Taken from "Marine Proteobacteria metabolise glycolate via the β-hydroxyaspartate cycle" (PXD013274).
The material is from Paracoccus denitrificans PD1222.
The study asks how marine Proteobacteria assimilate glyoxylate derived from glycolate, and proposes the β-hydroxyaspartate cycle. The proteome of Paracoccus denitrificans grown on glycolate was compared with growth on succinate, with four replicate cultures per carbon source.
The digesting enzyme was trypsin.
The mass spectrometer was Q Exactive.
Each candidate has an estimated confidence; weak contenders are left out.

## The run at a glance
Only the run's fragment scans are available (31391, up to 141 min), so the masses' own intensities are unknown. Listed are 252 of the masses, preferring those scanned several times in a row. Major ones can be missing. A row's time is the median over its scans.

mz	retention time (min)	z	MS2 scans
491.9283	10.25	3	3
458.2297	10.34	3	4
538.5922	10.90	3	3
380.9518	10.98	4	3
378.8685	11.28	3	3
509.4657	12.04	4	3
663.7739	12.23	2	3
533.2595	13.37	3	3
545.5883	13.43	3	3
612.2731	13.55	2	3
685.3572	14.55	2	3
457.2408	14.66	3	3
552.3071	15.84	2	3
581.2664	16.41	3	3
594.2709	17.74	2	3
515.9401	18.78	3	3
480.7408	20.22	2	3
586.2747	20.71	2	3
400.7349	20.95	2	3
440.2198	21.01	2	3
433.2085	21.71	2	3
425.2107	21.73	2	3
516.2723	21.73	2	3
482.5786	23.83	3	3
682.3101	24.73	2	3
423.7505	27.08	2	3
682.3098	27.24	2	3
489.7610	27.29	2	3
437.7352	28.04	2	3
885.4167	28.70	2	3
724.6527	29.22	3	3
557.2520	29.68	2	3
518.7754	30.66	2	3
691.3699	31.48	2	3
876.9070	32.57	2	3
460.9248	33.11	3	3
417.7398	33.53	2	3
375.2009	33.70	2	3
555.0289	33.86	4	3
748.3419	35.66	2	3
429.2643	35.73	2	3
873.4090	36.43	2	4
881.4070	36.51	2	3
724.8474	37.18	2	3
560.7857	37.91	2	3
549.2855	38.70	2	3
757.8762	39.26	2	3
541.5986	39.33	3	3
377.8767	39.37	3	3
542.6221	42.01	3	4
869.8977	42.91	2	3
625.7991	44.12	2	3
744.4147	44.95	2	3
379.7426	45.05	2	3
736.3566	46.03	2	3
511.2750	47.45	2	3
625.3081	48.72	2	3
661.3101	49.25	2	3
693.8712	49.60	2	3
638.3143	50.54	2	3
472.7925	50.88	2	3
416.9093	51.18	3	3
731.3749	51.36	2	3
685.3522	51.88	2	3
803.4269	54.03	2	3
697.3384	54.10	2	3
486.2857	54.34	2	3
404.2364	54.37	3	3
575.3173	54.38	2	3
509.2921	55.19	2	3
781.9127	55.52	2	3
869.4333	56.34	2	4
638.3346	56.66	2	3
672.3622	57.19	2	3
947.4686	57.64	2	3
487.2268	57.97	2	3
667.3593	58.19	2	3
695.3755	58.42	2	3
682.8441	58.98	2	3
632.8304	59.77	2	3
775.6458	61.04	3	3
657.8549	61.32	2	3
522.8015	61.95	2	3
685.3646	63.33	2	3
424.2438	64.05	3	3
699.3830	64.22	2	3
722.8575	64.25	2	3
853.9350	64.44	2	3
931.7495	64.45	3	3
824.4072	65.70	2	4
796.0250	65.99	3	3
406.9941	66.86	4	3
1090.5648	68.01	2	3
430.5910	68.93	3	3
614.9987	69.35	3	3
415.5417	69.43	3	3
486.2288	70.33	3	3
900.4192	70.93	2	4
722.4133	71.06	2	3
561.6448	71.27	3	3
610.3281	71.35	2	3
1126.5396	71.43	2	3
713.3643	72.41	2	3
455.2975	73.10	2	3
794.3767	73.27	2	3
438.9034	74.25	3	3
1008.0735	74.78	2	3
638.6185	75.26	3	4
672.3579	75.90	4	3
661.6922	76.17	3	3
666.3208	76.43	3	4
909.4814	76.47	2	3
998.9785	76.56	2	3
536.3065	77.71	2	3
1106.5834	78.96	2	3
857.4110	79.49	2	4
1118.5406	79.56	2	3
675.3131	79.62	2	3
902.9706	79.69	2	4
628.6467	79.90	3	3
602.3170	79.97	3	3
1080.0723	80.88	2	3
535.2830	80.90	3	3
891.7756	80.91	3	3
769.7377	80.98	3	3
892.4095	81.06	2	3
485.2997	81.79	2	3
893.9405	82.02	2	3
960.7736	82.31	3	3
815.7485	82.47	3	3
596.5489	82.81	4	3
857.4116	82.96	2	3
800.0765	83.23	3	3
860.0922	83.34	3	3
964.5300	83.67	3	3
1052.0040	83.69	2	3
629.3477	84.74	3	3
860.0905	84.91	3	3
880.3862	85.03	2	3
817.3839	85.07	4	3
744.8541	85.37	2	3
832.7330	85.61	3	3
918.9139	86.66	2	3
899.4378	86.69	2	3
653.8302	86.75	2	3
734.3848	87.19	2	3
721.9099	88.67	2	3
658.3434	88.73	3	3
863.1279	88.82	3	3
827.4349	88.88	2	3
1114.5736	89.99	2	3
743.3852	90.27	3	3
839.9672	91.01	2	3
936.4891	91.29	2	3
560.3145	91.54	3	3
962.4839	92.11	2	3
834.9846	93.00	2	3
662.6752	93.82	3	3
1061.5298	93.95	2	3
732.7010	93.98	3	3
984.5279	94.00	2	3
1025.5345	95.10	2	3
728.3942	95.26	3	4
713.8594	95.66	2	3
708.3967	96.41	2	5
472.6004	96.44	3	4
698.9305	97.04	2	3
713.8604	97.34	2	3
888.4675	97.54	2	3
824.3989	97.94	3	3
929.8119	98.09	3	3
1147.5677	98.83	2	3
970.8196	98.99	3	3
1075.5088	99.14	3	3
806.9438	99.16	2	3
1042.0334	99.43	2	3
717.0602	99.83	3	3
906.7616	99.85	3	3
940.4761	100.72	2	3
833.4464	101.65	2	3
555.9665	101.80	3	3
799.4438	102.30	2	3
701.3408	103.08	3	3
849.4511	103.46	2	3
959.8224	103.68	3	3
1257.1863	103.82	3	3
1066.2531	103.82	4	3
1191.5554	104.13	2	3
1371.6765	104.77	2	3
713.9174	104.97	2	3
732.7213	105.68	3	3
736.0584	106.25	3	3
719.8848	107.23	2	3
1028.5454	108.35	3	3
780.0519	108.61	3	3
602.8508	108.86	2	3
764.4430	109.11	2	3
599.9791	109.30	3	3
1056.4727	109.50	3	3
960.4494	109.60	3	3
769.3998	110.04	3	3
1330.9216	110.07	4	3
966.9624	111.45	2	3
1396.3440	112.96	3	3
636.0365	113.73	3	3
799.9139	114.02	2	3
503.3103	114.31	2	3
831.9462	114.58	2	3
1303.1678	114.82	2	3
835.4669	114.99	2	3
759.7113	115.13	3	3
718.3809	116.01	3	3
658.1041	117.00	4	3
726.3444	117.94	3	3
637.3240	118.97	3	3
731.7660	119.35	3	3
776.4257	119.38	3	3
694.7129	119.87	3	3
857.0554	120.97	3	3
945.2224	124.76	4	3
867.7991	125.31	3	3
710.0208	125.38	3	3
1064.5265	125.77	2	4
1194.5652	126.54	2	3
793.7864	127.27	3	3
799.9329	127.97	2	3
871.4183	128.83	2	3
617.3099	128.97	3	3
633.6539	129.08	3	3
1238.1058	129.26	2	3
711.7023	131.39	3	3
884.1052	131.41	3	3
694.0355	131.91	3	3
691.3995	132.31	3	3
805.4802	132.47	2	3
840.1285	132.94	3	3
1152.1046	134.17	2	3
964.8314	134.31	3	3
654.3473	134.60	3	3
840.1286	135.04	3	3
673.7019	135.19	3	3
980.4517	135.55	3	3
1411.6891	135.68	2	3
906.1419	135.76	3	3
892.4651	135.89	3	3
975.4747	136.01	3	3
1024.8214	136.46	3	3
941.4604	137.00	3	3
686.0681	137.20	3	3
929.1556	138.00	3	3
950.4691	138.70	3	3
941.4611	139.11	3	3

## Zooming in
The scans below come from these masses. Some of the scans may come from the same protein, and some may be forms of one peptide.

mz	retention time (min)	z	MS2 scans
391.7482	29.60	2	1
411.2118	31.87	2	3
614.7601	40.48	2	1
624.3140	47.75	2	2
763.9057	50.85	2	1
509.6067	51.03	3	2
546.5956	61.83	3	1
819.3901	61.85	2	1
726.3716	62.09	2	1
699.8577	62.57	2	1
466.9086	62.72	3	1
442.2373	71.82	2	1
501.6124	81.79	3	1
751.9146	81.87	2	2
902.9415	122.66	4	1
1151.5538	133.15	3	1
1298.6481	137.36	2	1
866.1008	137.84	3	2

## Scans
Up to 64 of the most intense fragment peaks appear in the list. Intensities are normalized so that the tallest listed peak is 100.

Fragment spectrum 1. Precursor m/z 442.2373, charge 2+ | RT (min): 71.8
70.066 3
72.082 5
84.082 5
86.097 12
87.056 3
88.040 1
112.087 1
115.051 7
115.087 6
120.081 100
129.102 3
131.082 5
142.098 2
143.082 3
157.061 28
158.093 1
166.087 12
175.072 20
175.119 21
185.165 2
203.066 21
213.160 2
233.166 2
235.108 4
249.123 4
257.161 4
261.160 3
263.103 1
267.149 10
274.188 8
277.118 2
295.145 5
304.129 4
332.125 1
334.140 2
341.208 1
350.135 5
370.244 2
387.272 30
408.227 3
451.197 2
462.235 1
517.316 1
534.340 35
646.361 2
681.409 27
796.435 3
Sequence: SDFFLVR [0.99]
From: DUF934 domain-containing protein (Pden_0657, A1AZS5)
Fragment annotation: 72.082: V immonium; 86.097: L/I immonium; 88.040: D immonium; 112.087: R-NH3 immonium; 120.081: F immonium; 158.093: y1-NH3; 175.072: a2; 175.119: y1; 185.165: internal-LV-CO; 203.066: b2; 213.160: internal-LV; 233.166: internal-FL-CO; 235.108: internal-DF-CO; 257.161: y2-NH3; 261.160: internal-FL; 263.103: internal-DF; 267.149: internal-FF-CO; 274.188: y2; 295.145: internal-FF; 332.125: b3-H2O; 341.208: y5(2+); 350.135: b3; 370.244: y3-NH3; 387.272: y3; 408.227: internal-FFL; 517.316: y4-NH3; 534.340: y4; 681.409: y5; 796.435: y6

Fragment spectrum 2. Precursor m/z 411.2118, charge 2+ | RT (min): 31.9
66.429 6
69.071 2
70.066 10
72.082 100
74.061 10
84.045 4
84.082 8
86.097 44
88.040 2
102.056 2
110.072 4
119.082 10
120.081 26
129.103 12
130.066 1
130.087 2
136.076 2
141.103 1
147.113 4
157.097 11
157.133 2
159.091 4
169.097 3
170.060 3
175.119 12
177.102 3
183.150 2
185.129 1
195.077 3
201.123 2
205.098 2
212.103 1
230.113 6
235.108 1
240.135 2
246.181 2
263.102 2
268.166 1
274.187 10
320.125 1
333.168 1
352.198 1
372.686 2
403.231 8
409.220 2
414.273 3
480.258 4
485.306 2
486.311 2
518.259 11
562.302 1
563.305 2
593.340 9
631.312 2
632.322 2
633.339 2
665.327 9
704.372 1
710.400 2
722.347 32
Sequence: VGFDEVR [0.99]
From: DUF934 domain-containing protein (Pden_0657, A1AZS5)
Fragment annotation: 72.082: V immonium; 84.045: E-H2O immonium; 88.040: D immonium; 102.056: E immonium; 120.081: F immonium; 129.103: a2; 157.097: b2; 175.119: y1; 177.102: internal-GF-CO; 205.098: internal-GF; 235.108: internal-FD-CO; 263.102: internal-FD; 274.187: y2; 320.125: internal-GFD; 333.168: y5(2+); 403.231: y3; 518.259: y4; 665.327: y5; 722.347: y6

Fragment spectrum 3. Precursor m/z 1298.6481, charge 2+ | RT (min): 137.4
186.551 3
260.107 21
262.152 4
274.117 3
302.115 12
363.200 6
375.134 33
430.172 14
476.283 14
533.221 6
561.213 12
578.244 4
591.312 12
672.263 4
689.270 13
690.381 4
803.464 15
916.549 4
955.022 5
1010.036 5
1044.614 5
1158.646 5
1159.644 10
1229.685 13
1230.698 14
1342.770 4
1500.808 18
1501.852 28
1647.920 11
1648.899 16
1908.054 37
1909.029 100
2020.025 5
Sequence: MQDWQPYFGTLANGAILVDLTSR [0.99]
From: ErfK/YbiS/YcfS/YnhG family protein (Pden_2581, A1B574)
Fragment annotation: 260.107: b2; 262.152: y2; 274.117: internal-DW-CO; 302.115: internal-DW; 363.200: y3; 375.134: b3; 430.172: internal-QDW; 476.283: y4; 533.221: a4; 561.213: b4; 591.312: y5; 689.270: b5; 690.381: y6; 803.464: y7; 916.549: y8; 1010.036: y19-NH3(2+); 1044.614: y10; 1158.646: y11; 1229.685: y12; 1230.698: y12+i; 1342.770: y13; 1647.920: y16

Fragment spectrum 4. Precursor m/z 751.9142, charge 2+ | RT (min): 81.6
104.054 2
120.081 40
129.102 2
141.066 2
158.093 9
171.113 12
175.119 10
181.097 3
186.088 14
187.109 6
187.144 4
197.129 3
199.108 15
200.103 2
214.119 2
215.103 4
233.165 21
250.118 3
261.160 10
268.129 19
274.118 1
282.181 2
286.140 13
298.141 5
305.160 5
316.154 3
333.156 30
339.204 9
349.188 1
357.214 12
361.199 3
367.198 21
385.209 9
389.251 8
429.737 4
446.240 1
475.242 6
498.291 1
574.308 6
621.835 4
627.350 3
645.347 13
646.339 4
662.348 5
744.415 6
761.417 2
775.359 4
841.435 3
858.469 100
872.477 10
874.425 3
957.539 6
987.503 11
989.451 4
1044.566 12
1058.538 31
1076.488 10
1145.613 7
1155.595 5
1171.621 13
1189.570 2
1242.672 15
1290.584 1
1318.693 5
Sequence: LFPTSVPVSADLTR [0.99]
From: ErfK/YbiS/YcfS/YnhG family protein (Pden_2581, A1B574)
Fragment annotation: 120.081: F immonium; 158.093: y1-NH3; 171.113: internal-PT-CO; 175.119: y1; 181.097: internal-PT-H2O; 187.109: internal-SV; 197.129: internal-VP; 199.108: internal-PT; 233.165: a2; 261.160: b2; 268.129: internal-PTS-H2O; 286.140: internal-PTS; 385.209: internal-PTSV; 389.251: y3; 429.737: y8(2+); 621.835: y12(2+); 627.350: b6-H2O; 662.348: y6; 761.417: y7; 841.435: y8-NH3; 858.469: y8; 957.539: y9; 1044.566: y10; 1145.613: y11; 1242.672: y12
Another precursor seems to contribute: NAFIADQVAVNWR [z=2] - 186.088: b2; 333.156: b3; 361.199: y2; 446.240: b4; 475.242: y3; 574.308: y4; 645.347: y5; 744.415: y6; 872.477: y7; 987.503: y8; 1058.538: y9; 1171.621: y10; 1318.693: y11

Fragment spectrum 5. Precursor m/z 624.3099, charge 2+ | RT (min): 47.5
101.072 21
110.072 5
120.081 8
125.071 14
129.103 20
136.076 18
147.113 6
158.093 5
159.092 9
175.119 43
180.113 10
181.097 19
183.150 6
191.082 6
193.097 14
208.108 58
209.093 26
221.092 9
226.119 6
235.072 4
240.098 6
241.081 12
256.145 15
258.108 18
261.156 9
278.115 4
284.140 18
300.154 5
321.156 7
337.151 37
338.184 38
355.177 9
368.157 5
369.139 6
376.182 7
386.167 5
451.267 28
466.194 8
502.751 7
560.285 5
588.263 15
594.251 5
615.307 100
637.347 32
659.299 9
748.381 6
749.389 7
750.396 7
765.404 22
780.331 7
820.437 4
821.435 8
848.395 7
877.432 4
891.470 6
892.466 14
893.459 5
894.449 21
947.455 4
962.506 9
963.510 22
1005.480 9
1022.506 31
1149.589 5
Sequence: QPQEQWLYR [0.99]
From: DUF934 domain-containing protein (Pden_0657, A1AZS5)
Fragment annotation: 101.072: a1; 136.076: Y immonium; 158.093: y1-NH3; 159.092: W immonium; 175.119: y1; 208.108: b2-H2O; 209.093: b2-NH3; 226.119: b2; 240.098: internal-QE-H2O; 258.108: internal-QE; 321.156: y2-NH3; 337.151: b3-NH3; 338.184: y2; 368.157: internal-QEQ-H2O; 386.167: internal-QEQ; 451.267: y3; 466.194: b4-NH3; 502.751: y7-H2O(2+); 560.285: y8(2+); 594.251: b5-NH3; 615.307: precursor-H2O(2+); 637.347: y4; 748.381: y5-NH3; 765.404: y5; 780.331: b6-NH3; 894.449: y6; 1005.480: y7-NH3; 1022.506: y7

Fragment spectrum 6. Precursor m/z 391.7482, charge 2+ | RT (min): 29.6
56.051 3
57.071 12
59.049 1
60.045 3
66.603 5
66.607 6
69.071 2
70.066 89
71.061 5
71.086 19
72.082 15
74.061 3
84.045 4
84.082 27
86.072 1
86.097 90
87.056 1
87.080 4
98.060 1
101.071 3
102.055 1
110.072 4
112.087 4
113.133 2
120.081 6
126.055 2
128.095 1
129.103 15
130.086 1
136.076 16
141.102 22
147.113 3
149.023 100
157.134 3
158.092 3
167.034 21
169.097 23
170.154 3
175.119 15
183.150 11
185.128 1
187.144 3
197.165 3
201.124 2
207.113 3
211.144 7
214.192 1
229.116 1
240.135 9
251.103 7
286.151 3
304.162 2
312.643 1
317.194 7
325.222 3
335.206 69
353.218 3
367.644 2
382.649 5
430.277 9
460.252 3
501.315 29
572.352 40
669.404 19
Sequence: IPAALAAR [0.70]; alternatively LPAALAAR [0.30]
Mass alone cannot separate the I and L versions.
From: DUF934 domain-containing protein (Pden_0657, A1AZS5)
Fragment annotation under the best match: 70.066: P immonium; 86.097: L/I immonium; 112.087: R-NH3 immonium; 141.102: internal-PA-CO; 157.134: internal-AL-CO; 158.092: y1-NH3; 169.097: internal-PA; 175.119: y1; 183.150: a2; 185.128: internal-AL; 211.144: b2; 240.135: internal-PAA; 317.194: y3; 325.222: a4; 335.206: y7(2+); 353.218: b4; 430.277: y4; 501.315: y5; 572.352: y6; 669.404: y7

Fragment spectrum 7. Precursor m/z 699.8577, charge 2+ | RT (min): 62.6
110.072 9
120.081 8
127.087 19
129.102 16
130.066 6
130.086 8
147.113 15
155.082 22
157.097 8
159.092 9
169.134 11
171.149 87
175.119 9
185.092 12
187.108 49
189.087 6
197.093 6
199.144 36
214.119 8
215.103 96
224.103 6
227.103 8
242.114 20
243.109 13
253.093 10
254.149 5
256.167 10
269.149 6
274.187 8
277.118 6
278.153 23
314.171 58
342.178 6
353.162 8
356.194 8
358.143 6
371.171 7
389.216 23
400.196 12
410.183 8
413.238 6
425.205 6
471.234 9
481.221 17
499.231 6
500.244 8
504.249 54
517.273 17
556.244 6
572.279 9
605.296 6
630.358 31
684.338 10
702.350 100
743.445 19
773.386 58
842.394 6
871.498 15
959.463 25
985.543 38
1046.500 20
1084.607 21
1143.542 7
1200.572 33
Sequence: VVGPSWAPTPEMK [0.99]
From: ErfK/YbiS/YcfS/YnhG family protein (Pden_2581, A1B574)
Fragment annotation: 127.087: internal-GP-CO; 129.102: y1-H2O; 130.086: y1-NH3; 147.113: y1; 155.082: internal-GP; 157.097: internal-VG; 159.092: W immonium; 171.149: a2; 185.092: internal-PS; 199.144: b2; 224.103: internal-GPS-H2O; 227.103: internal-PE; 242.114: internal-GPS; 254.149: internal-VGP; 256.167: b3; 278.153: y2; 353.162: internal-PSW-H2O; 358.143: internal-PEM; 371.171: internal-PSW; 425.205: internal-PTPE; 471.234: y8-H2O(2+); 504.249: y4; 556.244: internal-PTPEM; 572.279: y10(2+); 605.296: y5; 684.338: y6-H2O; 702.350: y6; 773.386: y7; 959.463: y8; 1046.500: y9; 1143.542: y10; 1200.572: y11

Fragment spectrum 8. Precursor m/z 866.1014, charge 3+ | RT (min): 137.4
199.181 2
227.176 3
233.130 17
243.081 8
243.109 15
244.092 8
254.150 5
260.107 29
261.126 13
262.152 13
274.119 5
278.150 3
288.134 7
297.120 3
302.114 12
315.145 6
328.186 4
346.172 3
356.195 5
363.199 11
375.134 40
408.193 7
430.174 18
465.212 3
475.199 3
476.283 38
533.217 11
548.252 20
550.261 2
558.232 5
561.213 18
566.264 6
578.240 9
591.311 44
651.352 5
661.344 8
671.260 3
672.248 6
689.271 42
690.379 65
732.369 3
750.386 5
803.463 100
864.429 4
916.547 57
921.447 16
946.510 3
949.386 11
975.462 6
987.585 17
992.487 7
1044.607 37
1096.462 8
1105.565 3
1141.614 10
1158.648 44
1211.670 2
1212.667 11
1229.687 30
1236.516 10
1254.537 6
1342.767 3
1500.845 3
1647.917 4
The same neutral mass as scan 3, in a different charge state and at about the same time. Recurring here: that scan's y6, y7, y8, y10, y11, y12, y13 and y16.
Sequence: MQDWQPYFGTLANGAILVDLTSR [0.99]
From: ErfK/YbiS/YcfS/YnhG family protein (Pden_2581, A1B574)
Fragment annotation: 199.181: internal-IL-CO; 227.176: internal-IL; 233.130: internal-PY-CO; 243.081: b2-NH3; 243.109: internal-ANG; 244.092: internal-QD; 260.107: b2; 261.126: internal-PY; 262.152: y2; 274.119: internal-DW-CO; 302.114: internal-DW; 315.145: internal-WQ; 328.186: internal-LVD; 346.172: y3-NH3; 356.195: internal-LANG; 363.199: y3; 375.134: b3; 408.193: internal-PYF; 430.174: internal-QDW; 465.212: internal-PYFG; 476.283: y4; 533.217: a4; 558.232: internal-QDWQ; 561.213: b4; 566.264: internal-PYFGT; 591.311: y5; 671.260: b5-H2O; 672.248: b5-NH3; 689.271: b5; 690.379: y6; 803.463: y7; 916.547: y8; 949.386: b7; 987.585: y9; 1044.607: y10; 1096.462: b8; 1141.614: y11-NH3; 1158.648: y11; 1211.670: y12-H2O; 1212.667: y12-NH3; 1229.687: y12; 1236.516: b10-H2O; 1254.537: b10; 1342.767: y13; 1500.845: y15; 1647.917: y16

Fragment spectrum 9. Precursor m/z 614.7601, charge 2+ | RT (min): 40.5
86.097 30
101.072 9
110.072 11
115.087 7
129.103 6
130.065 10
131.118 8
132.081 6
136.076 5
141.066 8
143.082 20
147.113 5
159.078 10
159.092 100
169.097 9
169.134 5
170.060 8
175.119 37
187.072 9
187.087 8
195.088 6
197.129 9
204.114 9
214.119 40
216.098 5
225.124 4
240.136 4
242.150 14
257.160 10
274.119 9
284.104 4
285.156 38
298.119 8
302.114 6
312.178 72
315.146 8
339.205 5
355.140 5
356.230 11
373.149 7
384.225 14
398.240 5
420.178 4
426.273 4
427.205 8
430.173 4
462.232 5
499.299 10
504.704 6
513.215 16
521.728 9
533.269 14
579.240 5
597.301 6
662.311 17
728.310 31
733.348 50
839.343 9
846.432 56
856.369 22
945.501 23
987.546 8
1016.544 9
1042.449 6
Sequence: ADWQDWDHR [0.99]
From: DUF934 domain-containing protein (Pden_0657, A1AZS5)
Fragment annotation: 101.072: Q immonium; 110.072: H immonium; 159.078: a2; 159.092: W immonium; 175.119: y1; 187.072: b2; 312.178: y2; 355.140: b3-H2O; 373.149: b3; 420.178: y6-NH3(2+); 427.205: y3; 430.173: internal-DWQ; 513.215: y7-NH3(2+); 521.728: y7(2+); 579.240: y8(2+); 728.310: y5; 839.343: y6-NH3; 856.369: y6; 1042.449: y7
Another precursor seems to contribute: AAAAVLAEASAER [z=2] - 143.082: b2; 214.119: b3; 285.156: b4; 384.225: b5; 462.232: y4; 533.269: y5; 662.311: y6; 733.348: y7; 846.432: y8; 945.501: y9; 1016.544: y10

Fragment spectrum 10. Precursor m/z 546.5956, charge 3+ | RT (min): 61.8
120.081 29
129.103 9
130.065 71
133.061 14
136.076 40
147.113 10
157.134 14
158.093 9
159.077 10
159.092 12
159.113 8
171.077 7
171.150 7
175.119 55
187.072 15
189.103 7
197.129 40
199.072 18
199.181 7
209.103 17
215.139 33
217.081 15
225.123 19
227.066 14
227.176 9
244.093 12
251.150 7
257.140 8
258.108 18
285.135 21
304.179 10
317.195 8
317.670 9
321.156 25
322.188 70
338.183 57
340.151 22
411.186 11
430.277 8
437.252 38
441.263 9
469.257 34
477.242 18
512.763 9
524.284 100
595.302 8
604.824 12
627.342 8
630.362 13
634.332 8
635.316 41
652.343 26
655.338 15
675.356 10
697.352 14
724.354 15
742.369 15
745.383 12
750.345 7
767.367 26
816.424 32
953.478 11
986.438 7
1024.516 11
Sequence: ALHFWSEDQSVYR [0.99]
From: ErfK/YbiS/YcfS/YnhG family protein (Pden_2581, A1B574)
Fragment annotation: 120.081: F immonium; 136.076: Y immonium; 157.134: a2; 158.093: y1-NH3; 159.092: W immonium; 175.119: y1; 199.072: internal-SE-H2O; 217.081: internal-SE; 244.093: internal-DQ; 251.150: internal-LH; 257.140: internal-HF-CO; 285.135: internal-HF; 304.179: b3-H2O; 317.670: y5-H2O(2+); 321.156: y2-NH3; 322.188: b3; 338.183: y2; 437.252: y3; 441.263: a4; 469.257: b4; 524.284: y4; 627.342: a5; 634.332: y5-H2O; 635.316: y5-NH3; 652.343: y5; 655.338: b5; 724.354: b6-H2O; 742.369: b6; 750.345: y6-NH3; 767.367: y6; 986.438: b8

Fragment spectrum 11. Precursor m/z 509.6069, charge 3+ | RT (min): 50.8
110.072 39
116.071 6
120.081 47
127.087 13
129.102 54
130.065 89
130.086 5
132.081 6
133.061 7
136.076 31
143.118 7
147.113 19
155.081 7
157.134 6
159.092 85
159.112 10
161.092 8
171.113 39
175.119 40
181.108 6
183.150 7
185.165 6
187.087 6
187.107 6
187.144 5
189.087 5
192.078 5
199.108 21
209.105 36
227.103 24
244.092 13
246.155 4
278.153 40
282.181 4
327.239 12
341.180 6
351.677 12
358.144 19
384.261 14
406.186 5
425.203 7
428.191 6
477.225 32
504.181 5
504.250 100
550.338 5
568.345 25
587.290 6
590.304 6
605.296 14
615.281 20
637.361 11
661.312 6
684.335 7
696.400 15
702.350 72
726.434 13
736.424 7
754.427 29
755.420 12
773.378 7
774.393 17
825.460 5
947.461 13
Compared with scan 7, this peptide measures about 128.10 Da heavier. The peaks in common include scan 7's y1, y2, y4, y5 and y6. Shifted by that mass: scan 7's b2 to 327.239 (b3 here), b3 to 384.261 (b4 here).
Sequence: KVVGPSWAPTPEMK [0.99]
From: ErfK/YbiS/YcfS/YnhG family protein (Pden_2581, A1B574)
Fragment annotation: 129.102: y1-H2O; 130.086: y1-NH3; 147.113: y1; 159.092: W immonium; 278.153: y2; 327.239: b3; 341.180: internal-VGPS; 351.677: y6(2+); 358.144: internal-PEM; 384.261: b4; 425.203: internal-PTPE; 428.191: internal-GPSW; 504.250: y4; 550.338: b6-H2O; 568.345: b6; 587.290: y5-H2O; 605.296: y5; 684.335: y6-H2O; 702.350: y6; 726.434: a7; 754.427: b7; 825.460: b8
Another precursor seems to contribute: TSFDKEDLLAC(+57.02)AR [z=3] - 175.119: y1; 189.087: b2; 246.155: y2; 406.186: y3; 477.225: y4; 590.304: y5; 947.461: y8

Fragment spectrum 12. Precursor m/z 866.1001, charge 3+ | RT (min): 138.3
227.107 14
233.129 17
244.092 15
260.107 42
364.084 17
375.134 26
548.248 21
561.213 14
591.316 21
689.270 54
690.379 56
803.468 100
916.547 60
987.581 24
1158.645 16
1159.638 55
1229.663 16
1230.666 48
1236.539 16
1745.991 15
The same neutral mass as scan 3, at another charge. The peaks in common include scan 3's b3, b4, b5, y5, y6, y7, y8 and y11.
Sequence: MQDWQPYFGTLANGAILVDLTSR [0.99]
From: ErfK/YbiS/YcfS/YnhG family protein (Pden_2581, A1B574)
Fragment annotation: 244.092: internal-QD; 260.107: b2; 375.134: b3; 561.213: b4; 591.316: y5; 689.270: b5; 690.379: y6; 803.468: y7; 916.547: y8; 987.581: y9; 1158.645: y11

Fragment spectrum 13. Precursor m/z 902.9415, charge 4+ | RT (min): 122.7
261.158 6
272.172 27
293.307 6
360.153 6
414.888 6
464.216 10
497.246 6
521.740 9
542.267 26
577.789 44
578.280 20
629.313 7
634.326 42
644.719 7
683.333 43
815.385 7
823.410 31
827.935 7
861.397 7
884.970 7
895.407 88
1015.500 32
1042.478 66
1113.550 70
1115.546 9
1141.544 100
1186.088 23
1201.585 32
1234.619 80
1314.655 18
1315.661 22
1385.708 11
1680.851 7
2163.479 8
Sequence: RNPEWPDFVPPGPDNPLGTHALWLSWQYYR [0.90]
From: ErfK/YbiS/YcfS/YnhG family protein (Pden_2581, A1B574)
Fragment annotation: 464.216: internal-PPGPD; 497.246: b4; 521.740: b8(2+); 629.313: y4; 683.333: b5; 815.385: y5; 823.410: y21(3+); 895.407: b7; 1015.500: y7; 1042.478: b8; 1113.550: y28(3+); 1141.544: b9; 1186.088: y20(2+); 1201.585: y8; 1234.619: y21(2+); 1314.655: y9; 1315.661: y9+i; 1385.708: y10; 1680.851: y13

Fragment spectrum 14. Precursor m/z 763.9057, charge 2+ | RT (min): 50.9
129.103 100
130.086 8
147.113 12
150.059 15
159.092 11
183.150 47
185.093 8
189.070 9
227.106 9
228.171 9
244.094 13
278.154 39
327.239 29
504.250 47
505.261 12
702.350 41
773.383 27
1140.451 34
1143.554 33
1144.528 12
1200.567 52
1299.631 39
The same neutral mass as scan 11, at another charge and at about the same time. Recurring here: that scan's b3, y1, y2, y4 and y6.
Sequence: KVVGPSWAPTPEMK [0.99]
From: ErfK/YbiS/YcfS/YnhG family protein (Pden_2581, A1B574)
Fragment annotation: 129.103: y1-H2O; 130.086: y1-NH3; 147.113: y1; 159.092: W immonium; 185.093: internal-PS; 228.171: b2; 278.154: y2; 327.239: b3; 504.250: y4; 702.350: y6; 773.383: y7; 1143.554: y10; 1200.567: y11; 1299.631: y12

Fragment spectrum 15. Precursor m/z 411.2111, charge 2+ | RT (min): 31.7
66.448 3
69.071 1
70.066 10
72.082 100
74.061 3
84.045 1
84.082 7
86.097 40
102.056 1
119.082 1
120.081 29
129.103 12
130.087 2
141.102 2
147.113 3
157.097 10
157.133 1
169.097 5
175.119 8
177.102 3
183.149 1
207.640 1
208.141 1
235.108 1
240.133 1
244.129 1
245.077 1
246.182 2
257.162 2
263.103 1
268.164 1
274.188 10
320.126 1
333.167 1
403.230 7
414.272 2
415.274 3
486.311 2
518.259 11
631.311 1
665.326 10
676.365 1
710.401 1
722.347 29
The same precursor as scan 2 and at about the same time. The peaks in common include scan 2's b2, y1, y2, y3, y4, y5, y5(2+) and y6.
Sequence: VGFDEVR [0.99]
From: DUF934 domain-containing protein (Pden_0657, A1AZS5)
Fragment annotation: 72.082: V immonium; 84.045: E-H2O immonium; 102.056: E immonium; 120.081: F immonium; 129.103: a2; 157.097: b2; 175.119: y1; 235.108: internal-FD-CO; 245.077: internal-DE; 257.162: y2-NH3; 263.103: internal-FD; 274.188: y2; 320.126: internal-GFD; 333.167: y5(2+); 403.230: y3; 518.259: y4; 665.326: y5; 722.347: y6

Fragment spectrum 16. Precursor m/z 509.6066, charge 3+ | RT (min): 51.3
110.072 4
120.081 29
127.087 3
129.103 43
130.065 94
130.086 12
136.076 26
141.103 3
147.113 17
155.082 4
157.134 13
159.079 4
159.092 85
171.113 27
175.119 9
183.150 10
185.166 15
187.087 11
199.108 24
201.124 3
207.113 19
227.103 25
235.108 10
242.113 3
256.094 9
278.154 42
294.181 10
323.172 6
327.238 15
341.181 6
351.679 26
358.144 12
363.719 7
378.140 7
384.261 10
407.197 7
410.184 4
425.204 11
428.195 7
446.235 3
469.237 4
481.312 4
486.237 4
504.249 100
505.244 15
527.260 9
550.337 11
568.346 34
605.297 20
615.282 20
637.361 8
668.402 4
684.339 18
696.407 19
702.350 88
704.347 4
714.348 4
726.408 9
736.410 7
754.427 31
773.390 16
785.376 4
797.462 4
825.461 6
Same precursor as scan 11. Shared peaks include scan 11's b7, b8, y1, y2, y4, y5, y6 and y6(2+).
Sequence: KVVGPSWAPTPEMK [0.99]
From: ErfK/YbiS/YcfS/YnhG family protein (Pden_2581, A1B574)
Fragment annotation: 127.087: internal-GP-CO; 129.103: y1-H2O; 130.086: y1-NH3; 147.113: y1; 155.082: internal-GP; 159.092: W immonium; 171.113: internal-PT-CO; 199.108: internal-PT; 227.103: internal-PE; 242.113: internal-GPS; 278.154: y2; 327.238: b3; 341.181: internal-VGPS; 351.679: y6(2+); 358.144: internal-PEM; 384.261: b4; 407.197: y3; 425.204: internal-PTPE; 428.195: internal-GPSW; 481.312: b5; 486.237: y4-H2O; 504.249: y4; 550.337: b6-H2O; 568.346: b6; 605.297: y5; 684.339: y6-H2O; 702.350: y6; 736.410: b7-H2O; 754.427: b7; 773.390: y7; 797.462: a8; 825.461: b8

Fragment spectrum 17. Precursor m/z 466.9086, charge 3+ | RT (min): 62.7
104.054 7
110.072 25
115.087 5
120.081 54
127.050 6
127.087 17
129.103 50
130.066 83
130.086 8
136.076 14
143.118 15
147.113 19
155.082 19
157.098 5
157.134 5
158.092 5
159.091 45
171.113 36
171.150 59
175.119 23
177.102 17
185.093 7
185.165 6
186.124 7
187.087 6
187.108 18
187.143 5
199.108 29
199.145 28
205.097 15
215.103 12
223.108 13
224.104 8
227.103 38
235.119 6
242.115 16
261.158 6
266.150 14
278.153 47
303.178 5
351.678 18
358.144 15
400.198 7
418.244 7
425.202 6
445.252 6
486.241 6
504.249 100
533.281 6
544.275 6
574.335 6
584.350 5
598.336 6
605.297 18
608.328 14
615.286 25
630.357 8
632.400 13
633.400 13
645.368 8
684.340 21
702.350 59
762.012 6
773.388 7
Same neutral mass as scan 7, at another charge and at about the same time. Recurring here: scan 7's b2, y1, y2, y4, y5, y6 and y7.
Sequence: VVGPSWAPTPEMK [0.99]
From: ErfK/YbiS/YcfS/YnhG family protein (Pden_2581, A1B574)
Fragment annotation: 104.054: M immonium; 129.103: y1-H2O; 130.086: y1-NH3; 147.113: y1; 159.091: W immonium; 171.150: a2; 199.145: b2; 224.104: internal-GPS-H2O; 242.115: internal-GPS; 278.153: y2; 351.678: y6(2+); 358.144: internal-PEM; 425.202: internal-PTPE; 486.241: y4-H2O; 504.249: y4; 605.297: y5; 684.340: y6-H2O; 702.350: y6; 773.388: y7

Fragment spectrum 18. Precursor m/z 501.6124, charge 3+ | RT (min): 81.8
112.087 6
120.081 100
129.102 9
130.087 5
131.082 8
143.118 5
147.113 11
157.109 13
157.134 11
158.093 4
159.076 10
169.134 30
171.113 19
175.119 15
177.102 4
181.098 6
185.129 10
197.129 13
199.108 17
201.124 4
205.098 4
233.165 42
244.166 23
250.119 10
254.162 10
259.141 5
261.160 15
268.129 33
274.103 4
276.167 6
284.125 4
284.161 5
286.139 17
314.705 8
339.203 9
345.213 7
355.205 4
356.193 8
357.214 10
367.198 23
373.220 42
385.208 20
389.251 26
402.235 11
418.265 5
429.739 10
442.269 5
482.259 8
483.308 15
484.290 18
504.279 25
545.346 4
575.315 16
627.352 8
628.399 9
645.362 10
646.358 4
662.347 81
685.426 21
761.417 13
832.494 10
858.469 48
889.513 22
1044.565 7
Same neutral mass as scan 4, at another charge and at about the same time. Shared peaks include scan 4's b2, y1, y3, y6, y7, y8, y8(2+) and y10.
Sequence: LFPTSVPVSADLTR [0.99]
From: ErfK/YbiS/YcfS/YnhG family protein (Pden_2581, A1B574)
Fragment annotation: 112.087: R-NH3 immonium; 120.081: F immonium; 131.082: internal-SA-CO; 157.109: y1-H2O; 158.093: y1-NH3; 159.076: internal-SA; 169.134: internal-VP-CO; 175.119: y1; 181.098: internal-PT-H2O; 197.129: internal-VP; 199.108: internal-PT; 233.165: a2; 259.141: y2-NH3; 261.160: b2; 268.129: internal-PTS-H2O; 274.103: internal-SAD; 276.167: y2; 284.161: internal-SVP; 286.139: internal-PTS; 385.208: internal-PTSV; 389.251: y3; 429.739: y8(2+); 482.259: internal-PTSVP; 504.279: y4; 575.315: y5; 627.352: b6-H2O; 645.362: b6; 662.347: y6; 761.417: y7; 858.469: y8; 1044.565: y10
Another precursor seems to contribute: LGFGPLTGIK [z=2] - 147.113: y1; 171.113: b2; 418.265: y4; 685.426: y7; 832.494: y8; 889.513: y9

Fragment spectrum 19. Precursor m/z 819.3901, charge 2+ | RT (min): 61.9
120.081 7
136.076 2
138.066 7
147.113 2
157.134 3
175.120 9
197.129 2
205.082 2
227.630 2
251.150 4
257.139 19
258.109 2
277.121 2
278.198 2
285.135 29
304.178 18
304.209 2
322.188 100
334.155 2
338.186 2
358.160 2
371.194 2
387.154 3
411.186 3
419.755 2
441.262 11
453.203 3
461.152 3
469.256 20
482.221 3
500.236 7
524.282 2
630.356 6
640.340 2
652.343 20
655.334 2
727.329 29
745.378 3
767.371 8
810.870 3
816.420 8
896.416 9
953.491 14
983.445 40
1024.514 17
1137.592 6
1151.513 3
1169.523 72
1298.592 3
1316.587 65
The same neutral mass as scan 10, in a different charge state and at about the same time. The peaks in common include scan 10's b3, b4, b5, y1, y2, y4, y5 and y6.
Sequence: ALHFWSEDQSVYR [0.99]
From: ErfK/YbiS/YcfS/YnhG family protein (Pden_2581, A1B574)
Fragment annotation: 120.081: F immonium; 136.076: Y immonium; 157.134: a2; 175.120: y1; 251.150: internal-LH; 257.139: internal-HF-CO; 285.135: internal-HF; 304.178: b3-H2O; 322.188: b3; 334.155: internal-FW; 338.186: y2; 441.262: a4; 469.256: b4; 524.282: y4; 652.343: y5; 655.334: b5; 727.329: y11(2+); 767.371: y6; 810.870: precursor-NH3(2+); 896.416: y7; 983.445: y8; 1151.513: y9-H2O; 1169.523: y9; 1298.592: y10-H2O; 1316.587: y10
Another precursor seems to contribute: ELDAAIAHADAEIAAR [z=2] - 358.160: b3; 500.236: b5; 630.356: y6; 816.420: y8; 1024.514: y10

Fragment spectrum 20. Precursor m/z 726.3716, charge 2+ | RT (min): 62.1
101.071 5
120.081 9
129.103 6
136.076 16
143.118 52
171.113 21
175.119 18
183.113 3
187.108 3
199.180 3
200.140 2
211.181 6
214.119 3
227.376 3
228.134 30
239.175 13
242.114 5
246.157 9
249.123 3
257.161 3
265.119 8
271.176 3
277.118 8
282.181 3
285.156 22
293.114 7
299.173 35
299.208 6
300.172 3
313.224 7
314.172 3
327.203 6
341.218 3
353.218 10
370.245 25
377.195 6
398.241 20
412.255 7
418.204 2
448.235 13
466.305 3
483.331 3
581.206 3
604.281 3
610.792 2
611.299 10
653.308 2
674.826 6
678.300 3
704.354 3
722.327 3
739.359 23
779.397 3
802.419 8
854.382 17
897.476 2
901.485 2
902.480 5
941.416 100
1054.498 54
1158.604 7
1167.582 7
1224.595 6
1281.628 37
Sequence: AVGGLISDQYAMAR [0.99]
From: DUF934 domain-containing protein (Pden_0657, A1AZS5)
Fragment annotation: 101.071: Q immonium; 136.076: Y immonium; 143.118: a2; 171.113: b2; 175.119: y1; 200.140: a3; 214.119: internal-VGG; 228.134: b3; 246.157: y2; 257.161: a4; 285.156: b4; 327.203: internal-VGGL; 341.218: internal-GGLI; 370.245: a5; 377.195: y3; 398.241: b5; 448.235: y4; 611.299: y5; 722.327: y6-NH3; 739.359: y6; 854.382: y7; 941.416: y8; 1054.498: y9; 1167.582: y10; 1224.595: y11; 1281.628: y12

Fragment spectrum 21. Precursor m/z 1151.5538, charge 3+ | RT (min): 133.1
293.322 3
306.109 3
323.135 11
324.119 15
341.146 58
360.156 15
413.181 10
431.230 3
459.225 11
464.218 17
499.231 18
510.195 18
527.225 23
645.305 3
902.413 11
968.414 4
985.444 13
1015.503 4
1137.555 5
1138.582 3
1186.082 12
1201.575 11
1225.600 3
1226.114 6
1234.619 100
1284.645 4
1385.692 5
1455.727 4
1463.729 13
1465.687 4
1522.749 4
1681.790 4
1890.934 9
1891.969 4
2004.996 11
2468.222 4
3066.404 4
Against scan 13, this peptide measures about 156.10 Da lighter. Shared peaks include that scan's y7, y8, y10, y20(2+) and y21(2+). Shifted by that mass: scan 13's b4 to 341.146 (b3 here), b5 to 527.225 (b4 here), b9 to 985.444 (b8 here).
Sequence: NPEWPDFVPPGPDNPLGTHALWLSWQYYR [0.90]
From: ErfK/YbiS/YcfS/YnhG family protein (Pden_2581, A1B574)
Fragment annotation: 323.135: b3-H2O; 324.119: b3-NH3; 341.146: b3; 360.156: internal-PDF; 413.181: internal-PEW; 459.225: internal-PDFV; 499.231: a4; 510.195: b4-NH3; 527.225: b4; 902.413: y6; 968.414: b8-NH3; 985.444: b8; 1015.503: y7; 1137.555: y19(2+); 1186.082: y20(2+); 1201.575: y8; 1225.600: y21-H2O(2+); 1226.114: y21-NH3(2+); 1234.619: y21(2+); 1385.692: y10; 1463.729: y25(2+); 1522.749: y11; 1890.934: y15; 2004.996: y16; 2468.222: y21

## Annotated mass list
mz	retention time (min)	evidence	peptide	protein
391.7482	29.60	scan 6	IPAALAAR (I or L uncertain)	DUF934 domain-containing protein (A1AZS5)
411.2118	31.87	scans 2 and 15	VGFDEVR	DUF934 domain-containing protein (A1AZS5)
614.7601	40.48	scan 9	ADWQDWDHR	DUF934 domain-containing protein (A1AZS5)
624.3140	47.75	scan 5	QPQEQWLYR	DUF934 domain-containing protein (A1AZS5)
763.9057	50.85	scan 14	KVVGPSWAPTPEMK	ErfK/YbiS/YcfS/YnhG family protein (A1B574)
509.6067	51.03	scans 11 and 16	KVVGPSWAPTPEMK	ErfK/YbiS/YcfS/YnhG family protein (A1B574)
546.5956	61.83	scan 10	ALHFWSEDQSVYR	ErfK/YbiS/YcfS/YnhG family protein (A1B574)
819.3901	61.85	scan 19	ALHFWSEDQSVYR	ErfK/YbiS/YcfS/YnhG family protein (A1B574)
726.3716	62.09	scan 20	AVGGLISDQYAMAR	DUF934 domain-containing protein (A1AZS5)
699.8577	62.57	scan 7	VVGPSWAPTPEMK	ErfK/YbiS/YcfS/YnhG family protein (A1B574)
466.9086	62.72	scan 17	VVGPSWAPTPEMK	ErfK/YbiS/YcfS/YnhG family protein (A1B574)
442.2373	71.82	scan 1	SDFFLVR	DUF934 domain-containing protein (A1AZS5)
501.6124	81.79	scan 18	LFPTSVPVSADLTR	ErfK/YbiS/YcfS/YnhG family protein (A1B574)
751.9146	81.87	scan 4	LFPTSVPVSADLTR	ErfK/YbiS/YcfS/YnhG family protein (A1B574)
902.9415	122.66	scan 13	RNPEWPDFVPPGPDNPLGTHALWLSWQYYR	ErfK/YbiS/YcfS/YnhG family protein (A1B574)
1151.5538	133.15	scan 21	NPEWPDFVPPGPDNPLGTHALWLSWQYYR	ErfK/YbiS/YcfS/YnhG family protein (A1B574)
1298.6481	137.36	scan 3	MQDWQPYFGTLANGAILVDLTSR	ErfK/YbiS/YcfS/YnhG family protein (A1B574)
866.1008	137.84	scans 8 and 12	MQDWQPYFGTLANGAILVDLTSR	ErfK/YbiS/YcfS/YnhG family protein (A1B574)

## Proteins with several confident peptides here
- Scans 1, 2, 5, 6, 9, 15 and 20: 6 peptides of DUF934 domain-containing protein (Pden_0657, A1AZS5). These scans cover residues 2-8, 71-84 and 86-118 of its 123 residues.
- Scans 3, 4, 7, 8, 10, 11, 12, 13, 14, 16, 17, 18, 19 and 21: 7 peptides of ErfK/YbiS/YcfS/YnhG family protein (Pden_2581, A1B574). These scans cover residues 73-122, 131-144 and 146-175 of its 217 residues.